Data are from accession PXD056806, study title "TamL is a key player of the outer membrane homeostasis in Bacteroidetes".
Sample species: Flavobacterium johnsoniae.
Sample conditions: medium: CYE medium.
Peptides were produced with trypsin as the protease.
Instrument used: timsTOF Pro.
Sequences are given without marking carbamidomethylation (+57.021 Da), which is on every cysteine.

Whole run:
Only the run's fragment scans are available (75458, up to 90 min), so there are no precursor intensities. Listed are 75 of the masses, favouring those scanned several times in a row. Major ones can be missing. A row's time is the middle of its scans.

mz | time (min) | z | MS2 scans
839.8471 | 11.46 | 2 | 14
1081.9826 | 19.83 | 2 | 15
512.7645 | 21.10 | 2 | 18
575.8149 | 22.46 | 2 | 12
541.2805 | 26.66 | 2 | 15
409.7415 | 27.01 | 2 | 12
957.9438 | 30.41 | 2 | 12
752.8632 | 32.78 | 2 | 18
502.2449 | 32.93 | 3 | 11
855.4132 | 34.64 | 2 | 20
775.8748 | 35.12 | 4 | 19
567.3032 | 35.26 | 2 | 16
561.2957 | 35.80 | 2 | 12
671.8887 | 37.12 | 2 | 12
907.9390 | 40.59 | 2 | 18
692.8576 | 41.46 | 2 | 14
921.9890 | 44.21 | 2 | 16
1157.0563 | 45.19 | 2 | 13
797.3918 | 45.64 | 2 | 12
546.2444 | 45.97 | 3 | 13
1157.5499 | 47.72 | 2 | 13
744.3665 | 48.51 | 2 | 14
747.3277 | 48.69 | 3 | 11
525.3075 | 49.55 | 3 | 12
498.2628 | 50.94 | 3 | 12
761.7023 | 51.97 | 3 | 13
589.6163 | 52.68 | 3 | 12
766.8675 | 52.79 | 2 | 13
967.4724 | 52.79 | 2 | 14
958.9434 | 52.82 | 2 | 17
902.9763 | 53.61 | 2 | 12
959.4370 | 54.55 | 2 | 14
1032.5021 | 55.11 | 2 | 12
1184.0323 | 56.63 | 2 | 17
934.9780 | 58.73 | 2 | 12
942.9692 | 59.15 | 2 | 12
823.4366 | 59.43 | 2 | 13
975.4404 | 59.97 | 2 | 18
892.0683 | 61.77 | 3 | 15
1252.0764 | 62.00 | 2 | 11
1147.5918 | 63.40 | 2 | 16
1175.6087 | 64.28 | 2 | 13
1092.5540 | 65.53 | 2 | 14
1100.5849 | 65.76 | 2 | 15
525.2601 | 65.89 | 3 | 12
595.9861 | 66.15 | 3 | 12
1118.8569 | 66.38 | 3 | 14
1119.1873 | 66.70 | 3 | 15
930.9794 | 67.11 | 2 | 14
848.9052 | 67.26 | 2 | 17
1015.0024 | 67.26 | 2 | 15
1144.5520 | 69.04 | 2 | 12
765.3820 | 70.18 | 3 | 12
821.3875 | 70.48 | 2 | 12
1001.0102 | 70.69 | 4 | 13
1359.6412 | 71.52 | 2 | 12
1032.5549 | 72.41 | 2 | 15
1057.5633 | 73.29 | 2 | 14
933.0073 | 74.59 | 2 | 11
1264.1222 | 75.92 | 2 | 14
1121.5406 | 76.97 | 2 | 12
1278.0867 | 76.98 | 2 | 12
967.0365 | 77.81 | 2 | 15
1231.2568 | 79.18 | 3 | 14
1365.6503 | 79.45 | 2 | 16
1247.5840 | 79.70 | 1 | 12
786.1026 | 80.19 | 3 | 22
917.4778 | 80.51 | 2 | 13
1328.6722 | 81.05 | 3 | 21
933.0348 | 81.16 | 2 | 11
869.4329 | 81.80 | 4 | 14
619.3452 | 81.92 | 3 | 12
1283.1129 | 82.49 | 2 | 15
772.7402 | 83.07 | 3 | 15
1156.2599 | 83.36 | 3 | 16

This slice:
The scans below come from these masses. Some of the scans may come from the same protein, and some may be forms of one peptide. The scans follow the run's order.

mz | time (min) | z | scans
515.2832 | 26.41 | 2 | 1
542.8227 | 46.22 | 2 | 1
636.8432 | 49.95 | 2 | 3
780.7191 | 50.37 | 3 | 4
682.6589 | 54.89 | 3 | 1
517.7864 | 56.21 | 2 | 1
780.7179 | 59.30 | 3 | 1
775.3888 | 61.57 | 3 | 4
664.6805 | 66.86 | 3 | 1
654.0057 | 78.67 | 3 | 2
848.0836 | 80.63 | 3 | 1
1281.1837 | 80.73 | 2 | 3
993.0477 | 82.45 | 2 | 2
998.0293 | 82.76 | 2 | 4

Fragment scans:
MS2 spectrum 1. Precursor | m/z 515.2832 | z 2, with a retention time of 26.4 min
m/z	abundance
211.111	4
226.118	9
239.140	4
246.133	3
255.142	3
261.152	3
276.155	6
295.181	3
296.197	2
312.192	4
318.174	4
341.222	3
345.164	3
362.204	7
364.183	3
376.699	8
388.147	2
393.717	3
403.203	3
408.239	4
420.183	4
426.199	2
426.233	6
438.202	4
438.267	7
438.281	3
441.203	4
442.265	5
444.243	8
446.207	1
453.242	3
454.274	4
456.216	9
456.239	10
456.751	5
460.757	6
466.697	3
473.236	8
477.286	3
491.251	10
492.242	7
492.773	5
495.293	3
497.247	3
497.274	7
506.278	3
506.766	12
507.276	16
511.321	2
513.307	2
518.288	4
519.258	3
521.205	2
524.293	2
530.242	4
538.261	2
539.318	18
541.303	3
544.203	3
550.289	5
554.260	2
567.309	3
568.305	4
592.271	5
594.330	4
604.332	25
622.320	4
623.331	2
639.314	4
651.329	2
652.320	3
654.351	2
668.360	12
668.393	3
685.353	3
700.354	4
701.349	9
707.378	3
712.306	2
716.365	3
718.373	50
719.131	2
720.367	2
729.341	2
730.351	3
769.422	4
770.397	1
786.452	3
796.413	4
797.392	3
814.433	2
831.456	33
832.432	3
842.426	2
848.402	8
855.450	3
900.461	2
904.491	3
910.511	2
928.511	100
Leading candidate: TPLNIETNK - near certain, 99%
Protein: Small ribosomal subunit protein bS18 (rpsR, A5FE76)
Ions assigned:
| m/z | ion |
|---|---|
| 261.152 | y2+ |
| 312.192 | b3+ |
| 362.204 | y3+ |
| 426.233 | b4+ |
| 456.239 | y8-NH3++ |
| 473.236 | y4-H2O+ |
| 491.251 | y4+ |
| 506.278 | precursor-H2O++ |
| 506.766 | precursor-NH3++ |
| 511.321 | a5+ |
| 539.318 | b5+ |
| 604.332 | y5+ |
| 651.329 | b6-NH3+ |
| 668.360 | b6+ |
| 700.354 | y6-H2O+ |
| 701.349 | y6-NH3+ |
| 718.373 | y6+ |
| 814.433 | y7-NH3+ |
| 831.456 | y7+ |
| 910.511 | y8-H2O+ |
| 928.511 | y8+ |

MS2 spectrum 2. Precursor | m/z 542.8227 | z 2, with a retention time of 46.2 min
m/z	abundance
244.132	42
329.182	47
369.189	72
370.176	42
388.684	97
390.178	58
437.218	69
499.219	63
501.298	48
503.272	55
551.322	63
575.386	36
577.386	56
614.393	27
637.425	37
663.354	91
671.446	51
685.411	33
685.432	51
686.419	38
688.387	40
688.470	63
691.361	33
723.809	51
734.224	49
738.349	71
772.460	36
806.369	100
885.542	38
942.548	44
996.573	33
Leading candidate: AQLSAIGSPIK - very likely, 90%
Protein: Ribosomal large subunit pseudouridine synthase D (SAMN05444388_102243, A0A1M5IU66)
Ions assigned:
| m/z | ion |
|---|---|
| 501.298 | y5+ |
| 614.393 | y6+ |
| 685.432 | y7+ |
| 772.460 | y8+ |
| 885.542 | y9+ |
| 996.573 | y10-NH3+ |

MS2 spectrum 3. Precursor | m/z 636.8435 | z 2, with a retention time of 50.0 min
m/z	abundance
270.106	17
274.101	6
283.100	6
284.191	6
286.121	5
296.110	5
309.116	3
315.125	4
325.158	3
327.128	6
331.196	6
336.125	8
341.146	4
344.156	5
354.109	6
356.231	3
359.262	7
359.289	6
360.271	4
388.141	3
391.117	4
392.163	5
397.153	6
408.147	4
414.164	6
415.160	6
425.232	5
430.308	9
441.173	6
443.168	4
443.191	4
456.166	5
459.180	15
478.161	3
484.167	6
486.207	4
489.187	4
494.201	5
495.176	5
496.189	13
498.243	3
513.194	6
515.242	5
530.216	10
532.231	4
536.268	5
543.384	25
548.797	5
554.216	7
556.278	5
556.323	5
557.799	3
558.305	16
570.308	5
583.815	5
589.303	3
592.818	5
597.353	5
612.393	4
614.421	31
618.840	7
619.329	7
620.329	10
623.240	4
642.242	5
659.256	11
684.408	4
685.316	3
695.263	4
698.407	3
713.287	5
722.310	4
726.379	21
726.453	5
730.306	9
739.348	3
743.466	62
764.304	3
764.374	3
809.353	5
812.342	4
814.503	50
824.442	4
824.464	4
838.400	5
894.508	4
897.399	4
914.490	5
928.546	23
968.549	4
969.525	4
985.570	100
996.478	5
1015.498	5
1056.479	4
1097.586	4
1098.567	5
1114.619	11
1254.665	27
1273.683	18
Leading candidate: ASEGNAEALAVLK - near certain, 99%
Protein: RagB/SusD domain protein (Fjoh_2044, A5FI96)
Ions assigned:
| m/z | ion |
|---|---|
| 270.106 | b3-H2O+ |
| 274.101 | internal-SEG |
| 327.128 | b4-H2O+ |
| 359.262 | y3+ |
| 430.308 | y4+ |
| 441.173 | b5-H2O+ |
| 459.180 | b5+ |
| 513.194 | b6-NH3+ |
| 530.216 | b6+ |
| 543.384 | y5+ |
| 548.797 | y11-H2O++ |
| 557.799 | y11++ |
| 592.818 | y12-NH3++ |
| 614.421 | y6+ |
| 642.242 | b7-NH3+ |
| 659.256 | b7+ |
| 713.287 | b8-NH3+ |
| 726.453 | y7-NH3+ |
| 730.306 | b8+ |
| 743.466 | y7+ |
| 814.503 | y8+ |
| 897.399 | b10-NH3+ |
| 928.546 | y9+ |
| 968.549 | y10-NH3+ |
| 985.570 | y10+ |
| 996.478 | b11-NH3+ |
| 1097.586 | y11-NH3+ |
| 1114.619 | y11+ |

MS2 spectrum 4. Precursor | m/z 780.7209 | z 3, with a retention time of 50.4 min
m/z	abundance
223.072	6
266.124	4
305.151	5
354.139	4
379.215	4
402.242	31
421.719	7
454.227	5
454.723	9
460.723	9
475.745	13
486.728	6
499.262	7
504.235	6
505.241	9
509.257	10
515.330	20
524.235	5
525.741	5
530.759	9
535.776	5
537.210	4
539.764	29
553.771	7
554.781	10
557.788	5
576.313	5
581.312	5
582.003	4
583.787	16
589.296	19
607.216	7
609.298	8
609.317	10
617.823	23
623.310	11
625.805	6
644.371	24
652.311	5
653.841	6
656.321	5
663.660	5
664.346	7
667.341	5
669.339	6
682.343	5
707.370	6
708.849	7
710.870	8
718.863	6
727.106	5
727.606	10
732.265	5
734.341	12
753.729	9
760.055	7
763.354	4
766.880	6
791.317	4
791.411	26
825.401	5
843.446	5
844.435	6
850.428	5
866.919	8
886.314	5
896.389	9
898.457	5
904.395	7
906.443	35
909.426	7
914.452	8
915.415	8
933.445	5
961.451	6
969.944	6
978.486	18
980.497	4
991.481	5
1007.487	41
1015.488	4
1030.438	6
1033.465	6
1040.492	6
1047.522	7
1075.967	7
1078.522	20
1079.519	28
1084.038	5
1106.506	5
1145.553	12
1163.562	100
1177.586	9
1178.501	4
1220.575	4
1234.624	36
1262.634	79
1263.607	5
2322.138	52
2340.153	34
Leading candidate: VMIHQPSGGAQGVATDM(ox)EINLR - near certain, 99%
Protein: ATP-dependent Clp protease proteolytic subunit (clpP, A0A1M6RHV8)
Ions assigned:
| m/z | ion |
|---|---|
| 266.124 | internal-HQ |
| 402.242 | y3+ |
| 454.227 | b9++ |
| 515.330 | y4+ |
| 530.759 | y9-H2O++ |
| 539.764 | y9++ |
| 553.771 | b11++ |
| 589.296 | y10++ |
| 609.298 | y11-NH3++ |
| 609.317 | b5+ |
| 623.310 | b13-NH3++ |
| 644.371 | y5+ |
| 667.341 | b14++ |
| 708.849 | b15-H2O++ |
| 791.411 | y6+ |
| 850.428 | b8+ |
| 904.395 | b18-H2O++ |
| 906.443 | y7+ |
| 961.451 | b10-NH3+ |
| 969.944 | b19++ |
| 978.486 | b10+ |
| 1007.487 | y8+ |
| 1078.522 | y9+ |
| 1145.553 | b12-H2O+ |
| 1163.562 | b12+ |
| 1177.586 | y10+ |
| 1234.624 | y11+ |
| 1262.634 | b13+ |
| 2340.153 | precursor+ |

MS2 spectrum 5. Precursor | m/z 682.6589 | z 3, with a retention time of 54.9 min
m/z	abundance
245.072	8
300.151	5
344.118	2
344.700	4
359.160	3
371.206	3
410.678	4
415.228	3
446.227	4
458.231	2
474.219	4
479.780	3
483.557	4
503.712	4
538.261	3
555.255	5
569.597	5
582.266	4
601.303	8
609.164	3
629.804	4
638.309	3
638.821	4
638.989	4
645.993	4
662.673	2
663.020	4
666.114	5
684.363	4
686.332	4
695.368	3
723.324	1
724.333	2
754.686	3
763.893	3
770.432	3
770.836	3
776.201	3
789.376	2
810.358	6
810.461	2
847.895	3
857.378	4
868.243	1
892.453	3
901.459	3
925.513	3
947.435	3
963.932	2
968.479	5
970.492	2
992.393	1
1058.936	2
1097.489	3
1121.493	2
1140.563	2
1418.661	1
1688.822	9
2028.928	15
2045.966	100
Leading candidate: DELYHIISQHSGQSFER - very likely, 90%
Protein: ATP-dependent Clp protease proteolytic subunit (clpP, A0A1M6RHV8)
Ions assigned:
| m/z | ion |
|---|---|
| 474.219 | y8++ |
| 538.261 | y4+ |
| 601.303 | y15+++ |
| 629.804 | y11-NH3++ |
| 638.309 | y11++ |
| 686.332 | y12-NH3++ |
| 789.376 | b14-H2O++ |
| 810.358 | y7+ |
| 892.453 | y15-H2O++ |
| 901.459 | y15++ |
| 947.435 | y8+ |
| 1688.822 | y14+ |
| 2045.966 | precursor+ |

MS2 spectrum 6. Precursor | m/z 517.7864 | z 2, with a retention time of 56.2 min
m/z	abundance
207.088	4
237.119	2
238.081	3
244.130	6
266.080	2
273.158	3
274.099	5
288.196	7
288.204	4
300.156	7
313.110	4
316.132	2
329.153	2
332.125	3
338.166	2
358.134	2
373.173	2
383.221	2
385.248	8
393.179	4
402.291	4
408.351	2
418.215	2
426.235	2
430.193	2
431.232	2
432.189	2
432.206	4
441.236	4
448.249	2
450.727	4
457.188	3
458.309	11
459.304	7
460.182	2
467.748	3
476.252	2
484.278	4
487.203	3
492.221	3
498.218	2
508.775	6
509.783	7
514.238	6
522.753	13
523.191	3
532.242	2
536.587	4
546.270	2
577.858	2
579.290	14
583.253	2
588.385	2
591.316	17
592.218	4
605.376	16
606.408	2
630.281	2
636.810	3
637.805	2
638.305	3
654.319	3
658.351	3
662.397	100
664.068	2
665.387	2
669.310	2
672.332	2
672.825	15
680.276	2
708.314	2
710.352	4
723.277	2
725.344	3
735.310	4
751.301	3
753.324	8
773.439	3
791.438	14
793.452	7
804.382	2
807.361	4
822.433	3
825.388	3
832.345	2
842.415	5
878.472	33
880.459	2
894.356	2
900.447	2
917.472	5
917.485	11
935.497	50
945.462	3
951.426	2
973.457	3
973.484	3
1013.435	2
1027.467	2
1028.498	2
Leading candidate: VGSEGFGILR - near certain, 99%
Protein: Multidrug efflux pump Tap (SAMN05444388_111112, A0A1M5TFB4)
Ions assigned:
| m/z | ion |
|---|---|
| 244.130 | b3+ |
| 288.204 | y2+ |
| 373.173 | b4+ |
| 430.193 | b5+ |
| 431.232 | y8-NH3++ |
| 458.309 | y4+ |
| 508.775 | precursor-H2O++ |
| 605.376 | y5+ |
| 662.397 | y6+ |
| 773.439 | y7-H2O+ |
| 791.438 | y7+ |
| 878.472 | y8+ |
| 917.485 | y9-H2O+ |
| 935.497 | y9+ |

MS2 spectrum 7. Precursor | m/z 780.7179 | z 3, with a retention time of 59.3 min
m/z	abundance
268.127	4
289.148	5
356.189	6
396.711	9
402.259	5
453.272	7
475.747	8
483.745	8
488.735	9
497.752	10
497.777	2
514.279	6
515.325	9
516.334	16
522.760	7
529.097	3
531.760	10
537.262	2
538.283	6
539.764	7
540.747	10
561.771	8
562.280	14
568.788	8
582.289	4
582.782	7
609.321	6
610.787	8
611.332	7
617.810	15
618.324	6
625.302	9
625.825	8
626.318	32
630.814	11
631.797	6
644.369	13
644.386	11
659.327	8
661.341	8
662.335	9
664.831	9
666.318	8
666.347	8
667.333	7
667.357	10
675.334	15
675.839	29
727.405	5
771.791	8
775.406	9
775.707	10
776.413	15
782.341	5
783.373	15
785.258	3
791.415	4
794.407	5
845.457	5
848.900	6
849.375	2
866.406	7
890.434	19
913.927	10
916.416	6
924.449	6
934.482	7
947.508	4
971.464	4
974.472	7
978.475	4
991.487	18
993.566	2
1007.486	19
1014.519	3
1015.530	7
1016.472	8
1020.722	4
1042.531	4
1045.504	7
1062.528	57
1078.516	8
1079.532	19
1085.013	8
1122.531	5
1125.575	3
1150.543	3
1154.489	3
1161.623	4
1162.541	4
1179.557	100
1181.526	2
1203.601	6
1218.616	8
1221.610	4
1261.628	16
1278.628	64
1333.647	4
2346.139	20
Leading candidate: VM(ox)IHQPSGGAQGVATDMEINLR - near certain, 98%
Protein: ATP-dependent Clp protease proteolytic subunit (clpP, A0A1M6RHV8)
Ions assigned:
| m/z | ion |
|---|---|
| 488.735 | b10-H2O++ |
| 497.752 | b10++ |
| 515.325 | y4+ |
| 522.760 | y9-H2O++ |
| 531.760 | y9++ |
| 561.771 | b11++ |
| 625.302 | b5+ |
| 630.814 | b13-H2O++ |
| 644.369 | y5+ |
| 664.831 | y12-H2O++ |
| 666.318 | b14-H2O++ |
| 675.334 | b14++ |
| 775.406 | y6+ |
| 783.373 | b16++ |
| 848.900 | b17++ |
| 866.406 | b8+ |
| 890.434 | y7+ |
| 913.927 | y18-NH3++ |
| 974.472 | y8-NH3+ |
| 991.487 | y8+ |
| 1045.504 | y9-NH3+ |
| 1062.528 | y9+ |
| 1122.531 | b11+ |
| 1162.541 | b12-NH3+ |
| 1179.557 | b12+ |
| 1218.616 | y11+ |
| 1278.628 | b13+ |

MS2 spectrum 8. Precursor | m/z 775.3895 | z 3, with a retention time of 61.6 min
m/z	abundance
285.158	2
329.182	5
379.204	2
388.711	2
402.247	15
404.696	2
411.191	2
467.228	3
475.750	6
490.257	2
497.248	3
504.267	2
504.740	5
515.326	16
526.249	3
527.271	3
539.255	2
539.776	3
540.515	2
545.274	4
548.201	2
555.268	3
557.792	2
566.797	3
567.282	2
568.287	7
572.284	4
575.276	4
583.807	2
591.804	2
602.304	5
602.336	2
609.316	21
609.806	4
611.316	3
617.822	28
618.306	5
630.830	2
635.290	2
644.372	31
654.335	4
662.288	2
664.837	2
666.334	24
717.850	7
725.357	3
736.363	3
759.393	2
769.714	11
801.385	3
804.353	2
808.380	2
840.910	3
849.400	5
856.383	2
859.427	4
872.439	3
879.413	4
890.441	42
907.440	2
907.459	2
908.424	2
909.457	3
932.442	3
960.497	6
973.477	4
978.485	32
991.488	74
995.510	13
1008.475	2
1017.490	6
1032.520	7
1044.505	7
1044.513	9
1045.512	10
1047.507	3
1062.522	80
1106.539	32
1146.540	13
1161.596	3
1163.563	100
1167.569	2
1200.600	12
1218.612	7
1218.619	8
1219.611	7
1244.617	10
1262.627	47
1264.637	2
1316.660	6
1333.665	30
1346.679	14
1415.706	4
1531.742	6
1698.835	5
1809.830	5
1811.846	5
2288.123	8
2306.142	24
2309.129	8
Relative to scan 7, this peptide measures about 15.99 Da lighter. Recurring here: that scan's y4+, y5+, y7+, y8+, y9+ and y11+. Moved by the same mass, divided by the ion's charge: that scan's b5+ to 609.316, b11+ to 1106.539, b12+ to 1163.563, b13+ to 1262.627, b17++ to 840.910.
Leading candidate: VMIHQPSGGAQGVATDMEINLR - near certain, 98%
Protein: ATP-dependent Clp protease proteolytic subunit (clpP, A0A1M6RHV8)
Ions assigned:
| m/z | ion |
|---|---|
| 329.182 | internal-GVAT |
| 379.204 | y6-H2O++ |
| 402.247 | y3+ |
| 515.326 | y4+ |
| 572.284 | y10-H2O++ |
| 609.316 | b5+ |
| 609.806 | y11++ |
| 644.372 | y5+ |
| 664.837 | y12-H2O++ |
| 717.850 | b15++ |
| 769.714 | precursor-NH3+++ |
| 801.385 | y16-NH3++ |
| 840.910 | b17++ |
| 872.439 | y7-H2O+ |
| 890.441 | y7+ |
| 907.440 | b9+ |
| 973.477 | y8-H2O+ |
| 978.485 | b10+ |
| 991.488 | y8+ |
| 1044.513 | y9-H2O+ |
| 1045.512 | y9-NH3+ |
| 1047.507 | y20++ |
| 1062.522 | y9+ |
| 1106.539 | b11+ |
| 1146.540 | b12-NH3+ |
| 1161.596 | y10+ |
| 1163.563 | b12+ |
| 1200.600 | y11-H2O+ |
| 1218.612 | y11+ |
| 1219.611 | y11+ M+1 |
| 1244.617 | b13-H2O+ |
| 1262.627 | b13+ |
| 1316.660 | b14-NH3+ |
| 1333.665 | b14+ |
| 1346.679 | y12+ |
| 1531.742 | y15+ |
| 1698.835 | y17-NH3+ |
| 1809.830 | b18+ |

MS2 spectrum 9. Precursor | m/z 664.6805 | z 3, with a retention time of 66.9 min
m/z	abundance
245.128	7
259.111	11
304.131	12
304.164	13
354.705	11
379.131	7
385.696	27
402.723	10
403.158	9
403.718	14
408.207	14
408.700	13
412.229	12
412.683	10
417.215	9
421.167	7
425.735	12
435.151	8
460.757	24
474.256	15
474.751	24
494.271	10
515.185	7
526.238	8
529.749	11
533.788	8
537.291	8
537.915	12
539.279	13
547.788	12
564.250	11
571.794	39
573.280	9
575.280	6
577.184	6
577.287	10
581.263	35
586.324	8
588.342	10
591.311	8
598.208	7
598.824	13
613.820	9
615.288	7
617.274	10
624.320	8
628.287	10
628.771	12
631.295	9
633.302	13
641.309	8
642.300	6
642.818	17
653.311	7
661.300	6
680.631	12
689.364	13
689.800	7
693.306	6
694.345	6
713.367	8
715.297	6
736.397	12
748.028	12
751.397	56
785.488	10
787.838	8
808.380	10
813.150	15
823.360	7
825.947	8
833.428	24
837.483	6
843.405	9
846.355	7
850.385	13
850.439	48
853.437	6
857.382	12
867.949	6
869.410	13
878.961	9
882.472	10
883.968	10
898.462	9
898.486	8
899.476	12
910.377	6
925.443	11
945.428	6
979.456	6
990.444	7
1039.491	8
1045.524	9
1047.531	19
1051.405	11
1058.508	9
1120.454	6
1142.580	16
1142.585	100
Leading candidate: HVKEENLPFFYQELAK - very likely, 90%
Protein: Sulfite reductase (Ferredoxin) (Fjoh_1504, A5FJT6)
Ions assigned:
| m/z | ion |
|---|---|
| 417.215 | b7-NH3++ |
| 474.256 | b8++ |
| 494.271 | b4+ |
| 539.279 | b9-NH3++ |
| 547.788 | b9++ |
| 571.794 | y9++ |
| 588.342 | y5+ |
| 694.345 | b11-NH3++ |
| 751.397 | y6+ |
| 833.428 | b7-NH3+ |
| 850.439 | b7+ |
| 898.462 | y7+ |
| 1045.524 | y8+ |
| 1142.585 | y9+ |

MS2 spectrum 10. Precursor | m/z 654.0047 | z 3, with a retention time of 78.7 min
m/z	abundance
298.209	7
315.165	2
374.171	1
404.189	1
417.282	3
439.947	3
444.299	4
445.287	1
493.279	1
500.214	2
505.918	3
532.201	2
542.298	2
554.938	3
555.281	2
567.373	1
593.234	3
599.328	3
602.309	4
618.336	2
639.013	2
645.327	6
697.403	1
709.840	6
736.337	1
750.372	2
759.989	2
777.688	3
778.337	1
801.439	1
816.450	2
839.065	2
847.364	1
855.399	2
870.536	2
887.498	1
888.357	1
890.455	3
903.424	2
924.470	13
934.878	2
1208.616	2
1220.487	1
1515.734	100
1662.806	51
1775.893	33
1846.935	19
Leading candidate: LAIFPESWEAWADLRR - near certain, 99%
Protein: RagB/SusD domain protein (Fjoh_2044, A5FI96)
Ions assigned:
| m/z | ion |
|---|---|
| 298.209 | b3+ |
| 374.171 | internal-FPE |
| 444.299 | y3+ |
| 445.287 | b4+ |
| 500.214 | internal-PESW |
| 532.201 | internal-ESWE |
| 542.298 | y4-NH3+ |
| 554.938 | y13+++ |
| 645.327 | y10++ |
| 709.840 | y11++ |
| 816.450 | y6+ |
| 887.498 | y7+ |
| 1515.734 | y12+ |
| 1662.806 | y13+ |
| 1775.893 | y14+ |
| 1846.935 | y15+ |

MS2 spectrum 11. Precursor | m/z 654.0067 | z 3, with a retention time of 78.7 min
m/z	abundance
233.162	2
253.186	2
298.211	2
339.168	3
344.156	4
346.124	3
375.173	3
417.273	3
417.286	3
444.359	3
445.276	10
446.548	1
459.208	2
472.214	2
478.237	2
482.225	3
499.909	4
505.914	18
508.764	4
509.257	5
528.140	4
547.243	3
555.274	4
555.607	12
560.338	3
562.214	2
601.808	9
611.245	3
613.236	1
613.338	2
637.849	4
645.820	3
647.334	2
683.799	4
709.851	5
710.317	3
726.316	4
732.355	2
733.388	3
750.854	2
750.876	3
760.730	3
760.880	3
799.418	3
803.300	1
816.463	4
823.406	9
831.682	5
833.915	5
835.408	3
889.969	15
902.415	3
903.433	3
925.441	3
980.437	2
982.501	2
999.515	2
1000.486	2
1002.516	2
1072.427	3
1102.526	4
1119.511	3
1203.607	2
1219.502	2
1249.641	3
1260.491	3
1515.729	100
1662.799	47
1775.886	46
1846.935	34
The same precursor as scan 10 and at about the same time. The peaks in common include that scan's b3+, b4+, y6+, y11++, y12+, y13+, y14+ and y15+.
Leading candidate: LAIFPESWEAWADLRR - near certain, 99%
Protein: RagB/SusD domain protein (Fjoh_2044, A5FI96)
Ions assigned:
| m/z | ion |
|---|---|
| 298.211 | b3+ |
| 417.286 | a4+ |
| 445.276 | b4+ |
| 508.764 | y8++ |
| 601.808 | y9++ |
| 613.338 | y5-NH3+ |
| 709.851 | y11++ |
| 799.418 | y6-NH3+ |
| 816.463 | y6+ |
| 823.406 | y13-NH3++ |
| 999.515 | y8-NH3+ |
| 1515.729 | y12+ |
| 1662.799 | y13+ |
| 1775.886 | y14+ |
| 1846.935 | y15+ |

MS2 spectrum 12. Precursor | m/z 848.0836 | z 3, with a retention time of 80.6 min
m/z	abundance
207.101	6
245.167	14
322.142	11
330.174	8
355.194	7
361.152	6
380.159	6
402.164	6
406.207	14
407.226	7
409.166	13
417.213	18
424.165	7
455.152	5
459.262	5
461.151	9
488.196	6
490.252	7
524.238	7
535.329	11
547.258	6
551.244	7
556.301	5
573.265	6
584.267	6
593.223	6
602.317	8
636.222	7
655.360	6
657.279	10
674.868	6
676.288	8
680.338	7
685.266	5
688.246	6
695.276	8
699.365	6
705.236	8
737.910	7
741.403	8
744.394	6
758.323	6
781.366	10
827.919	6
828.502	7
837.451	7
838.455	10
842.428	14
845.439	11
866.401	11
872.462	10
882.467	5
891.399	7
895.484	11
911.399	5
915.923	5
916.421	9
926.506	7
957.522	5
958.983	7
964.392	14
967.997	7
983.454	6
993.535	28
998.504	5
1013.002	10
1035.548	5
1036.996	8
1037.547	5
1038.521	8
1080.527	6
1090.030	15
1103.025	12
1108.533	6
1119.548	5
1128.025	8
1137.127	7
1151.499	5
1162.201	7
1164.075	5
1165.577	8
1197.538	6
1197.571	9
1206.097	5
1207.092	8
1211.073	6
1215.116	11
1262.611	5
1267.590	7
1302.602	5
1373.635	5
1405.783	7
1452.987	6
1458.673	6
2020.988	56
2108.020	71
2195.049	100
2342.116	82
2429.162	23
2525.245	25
Leading candidate: ISFSSSDEDTALSYLHDLGFIPK - very likely, 90%
Protein: Sulfite reductase (Ferredoxin) (Fjoh_1504, A5FJT6)
Ions assigned:
| m/z | ion |
|---|---|
| 322.142 | internal-SFS |
| 417.213 | b4-H2O+ |
| 461.151 | internal-DEDT |
| 845.439 | y15++ |
| 926.506 | y8+ |
| 2020.988 | y18+ |
| 2108.020 | y19+ |
| 2195.049 | y20+ |
| 2342.116 | y21+ |
| 2429.162 | y22+ |

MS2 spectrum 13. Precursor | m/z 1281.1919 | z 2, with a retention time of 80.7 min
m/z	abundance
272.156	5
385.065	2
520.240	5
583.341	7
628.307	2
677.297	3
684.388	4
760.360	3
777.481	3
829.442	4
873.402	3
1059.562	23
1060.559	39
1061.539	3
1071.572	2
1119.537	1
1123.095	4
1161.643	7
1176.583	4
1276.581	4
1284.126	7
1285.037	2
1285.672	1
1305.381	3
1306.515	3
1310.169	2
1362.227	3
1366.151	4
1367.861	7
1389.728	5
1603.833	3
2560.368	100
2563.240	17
Leading candidate: unassigned

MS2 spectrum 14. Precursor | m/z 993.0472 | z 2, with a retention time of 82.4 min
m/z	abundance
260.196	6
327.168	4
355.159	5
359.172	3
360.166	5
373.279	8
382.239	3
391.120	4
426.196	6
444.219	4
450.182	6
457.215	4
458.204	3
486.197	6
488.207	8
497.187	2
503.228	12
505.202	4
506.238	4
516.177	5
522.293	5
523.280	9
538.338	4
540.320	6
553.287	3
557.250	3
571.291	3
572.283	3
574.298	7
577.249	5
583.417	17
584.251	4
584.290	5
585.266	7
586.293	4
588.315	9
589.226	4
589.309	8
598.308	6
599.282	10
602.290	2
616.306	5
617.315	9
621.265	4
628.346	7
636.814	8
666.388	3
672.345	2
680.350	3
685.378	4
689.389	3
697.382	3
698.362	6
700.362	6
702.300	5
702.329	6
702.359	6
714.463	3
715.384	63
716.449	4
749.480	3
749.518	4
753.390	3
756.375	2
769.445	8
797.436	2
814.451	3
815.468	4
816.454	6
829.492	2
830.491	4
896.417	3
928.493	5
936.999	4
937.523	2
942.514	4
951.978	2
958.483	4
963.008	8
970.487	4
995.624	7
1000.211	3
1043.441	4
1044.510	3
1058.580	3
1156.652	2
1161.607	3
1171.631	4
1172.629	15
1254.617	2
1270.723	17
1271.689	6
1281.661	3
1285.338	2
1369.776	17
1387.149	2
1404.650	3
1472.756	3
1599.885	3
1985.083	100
Leading candidate: LSGMNLVVNDLDMPLIIK - near certain, 99%
Protein: starch synthase (SAMN05444388_10816, A0A1M5R6K8)
Ions assigned:
| m/z | ion |
|---|---|
| 260.196 | y2+ |
| 359.172 | internal-MNL |
| 373.279 | y3+ |
| 457.215 | internal-LDMP |
| 486.197 | b5-NH3+ |
| 503.228 | b5+ |
| 583.417 | y5+ |
| 588.315 | a6+ |
| 598.308 | b6-H2O+ |
| 599.282 | b6-NH3+ |
| 616.306 | b6+ |
| 685.378 | y12++ |
| 697.382 | b7-H2O+ |
| 698.362 | b7-NH3+ |
| 714.463 | y6+ |
| 715.384 | b7+ |
| 797.436 | b8-NH3+ |
| 814.451 | b8+ |
| 829.492 | y7+ |
| 928.493 | b9+ |
| 1171.631 | y10+ |
| 1254.617 | b12-NH3+ |
| 1270.723 | y11+ |
| 1369.776 | y12+ |
| 1985.083 | precursor+ |

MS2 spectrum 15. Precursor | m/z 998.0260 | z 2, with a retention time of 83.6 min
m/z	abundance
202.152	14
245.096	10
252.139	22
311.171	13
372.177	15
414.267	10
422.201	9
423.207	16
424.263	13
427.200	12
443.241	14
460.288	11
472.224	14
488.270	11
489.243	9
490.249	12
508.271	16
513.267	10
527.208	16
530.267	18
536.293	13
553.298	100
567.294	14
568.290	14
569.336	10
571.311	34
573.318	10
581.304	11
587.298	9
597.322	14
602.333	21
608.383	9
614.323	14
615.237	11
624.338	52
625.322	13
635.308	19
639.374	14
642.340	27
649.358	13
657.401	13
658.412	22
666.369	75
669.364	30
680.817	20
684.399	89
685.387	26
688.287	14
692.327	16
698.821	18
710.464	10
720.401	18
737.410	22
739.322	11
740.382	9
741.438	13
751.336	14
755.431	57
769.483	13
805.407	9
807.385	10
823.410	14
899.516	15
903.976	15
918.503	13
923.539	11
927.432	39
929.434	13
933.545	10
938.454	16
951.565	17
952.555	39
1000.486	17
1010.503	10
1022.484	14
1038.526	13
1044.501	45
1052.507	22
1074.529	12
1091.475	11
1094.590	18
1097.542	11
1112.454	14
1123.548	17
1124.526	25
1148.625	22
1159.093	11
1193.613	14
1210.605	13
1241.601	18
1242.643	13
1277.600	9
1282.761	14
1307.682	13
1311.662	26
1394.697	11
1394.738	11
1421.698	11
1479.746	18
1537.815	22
Leading candidate: ENITIIAPVPDETIWNAV - very likely, 90%
Protein: Ribosomal large subunit pseudouridine synthase D (SAMN05444388_102243, A0A1M5IU66)
Ions assigned:
| m/z | ion |
|---|---|
| 472.224 | y4-NH3+ |
| 489.243 | y4+ |
| 553.298 | b5-H2O+ |
| 571.311 | b5+ |
| 602.333 | y5+ |
| 684.399 | b6+ |
| 755.431 | b7+ |
| 929.434 | y8-H2O+ |
| 933.545 | b9-H2O+ |
| 951.565 | b9+ |
| 1044.501 | y9+ |
| 1311.662 | y12+ |
| 1537.815 | y14+ |

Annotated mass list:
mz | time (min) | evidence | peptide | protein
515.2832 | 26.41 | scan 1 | TPLNIETNK | rpsR
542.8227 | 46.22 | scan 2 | AQLSAIGSPIK | Ribosomal large subunit pseudouridine synthase D (A0A1M5IU66)
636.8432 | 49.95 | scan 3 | ASEGNAEALAVLK | RagB/SusD domain protein (A5FI96)
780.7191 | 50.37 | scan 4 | VMIHQPSGGAQGVATDM(ox)EINLR | clpP
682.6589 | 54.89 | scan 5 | DELYHIISQHSGQSFER | clpP
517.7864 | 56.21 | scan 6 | VGSEGFGILR | Multidrug efflux pump Tap (A0A1M5TFB4)
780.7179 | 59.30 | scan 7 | VM(ox)IHQPSGGAQGVATDMEINLR | clpP
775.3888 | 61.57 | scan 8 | VMIHQPSGGAQGVATDMEINLR | clpP
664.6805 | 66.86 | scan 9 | HVKEENLPFFYQELAK | Sulfite reductase (Ferredoxin) (A5FJT6)
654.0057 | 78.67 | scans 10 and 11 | LAIFPESWEAWADLRR | RagB/SusD domain protein (A5FI96)
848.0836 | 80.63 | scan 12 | ISFSSSDEDTALSYLHDLGFIPK | Sulfite reductase (Ferredoxin) (A5FJT6)
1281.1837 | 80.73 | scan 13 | unknown | -
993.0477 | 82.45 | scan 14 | LSGMNLVVNDLDMPLIIK | starch synthase (A0A1M5R6K8)
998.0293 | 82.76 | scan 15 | ENITIIAPVPDETIWNAV | Ribosomal large subunit pseudouridine synthase D (A0A1M5IU66)

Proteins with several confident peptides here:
- Scans 2 and 15: 2 peptides of Ribosomal large subunit pseudouridine synthase D (SAMN05444388_102243, A0A1M5IU66). These scans cover residues 170-180 and 212-229 of its 229 residues.
- Scans 3, 10 and 11: 2 peptides of RagB/SusD domain protein (Fjoh_2044, A5FI96). These scans cover residues 127-139 and 454-469 of its 532 residues.
- Scans 4, 5, 7 and 8: 2 peptides of ATP-dependent Clp protease proteolytic subunit (clpP, A0A1M6RHV8). These scans cover residues 151-172 and 179-195 of its 224 residues.
- Scans 9 and 12: 2 peptides of Sulfite reductase (Ferredoxin) (Fjoh_1504, A5FJT6). These scans cover residues 171-193 and 370-385 of its 696 residues.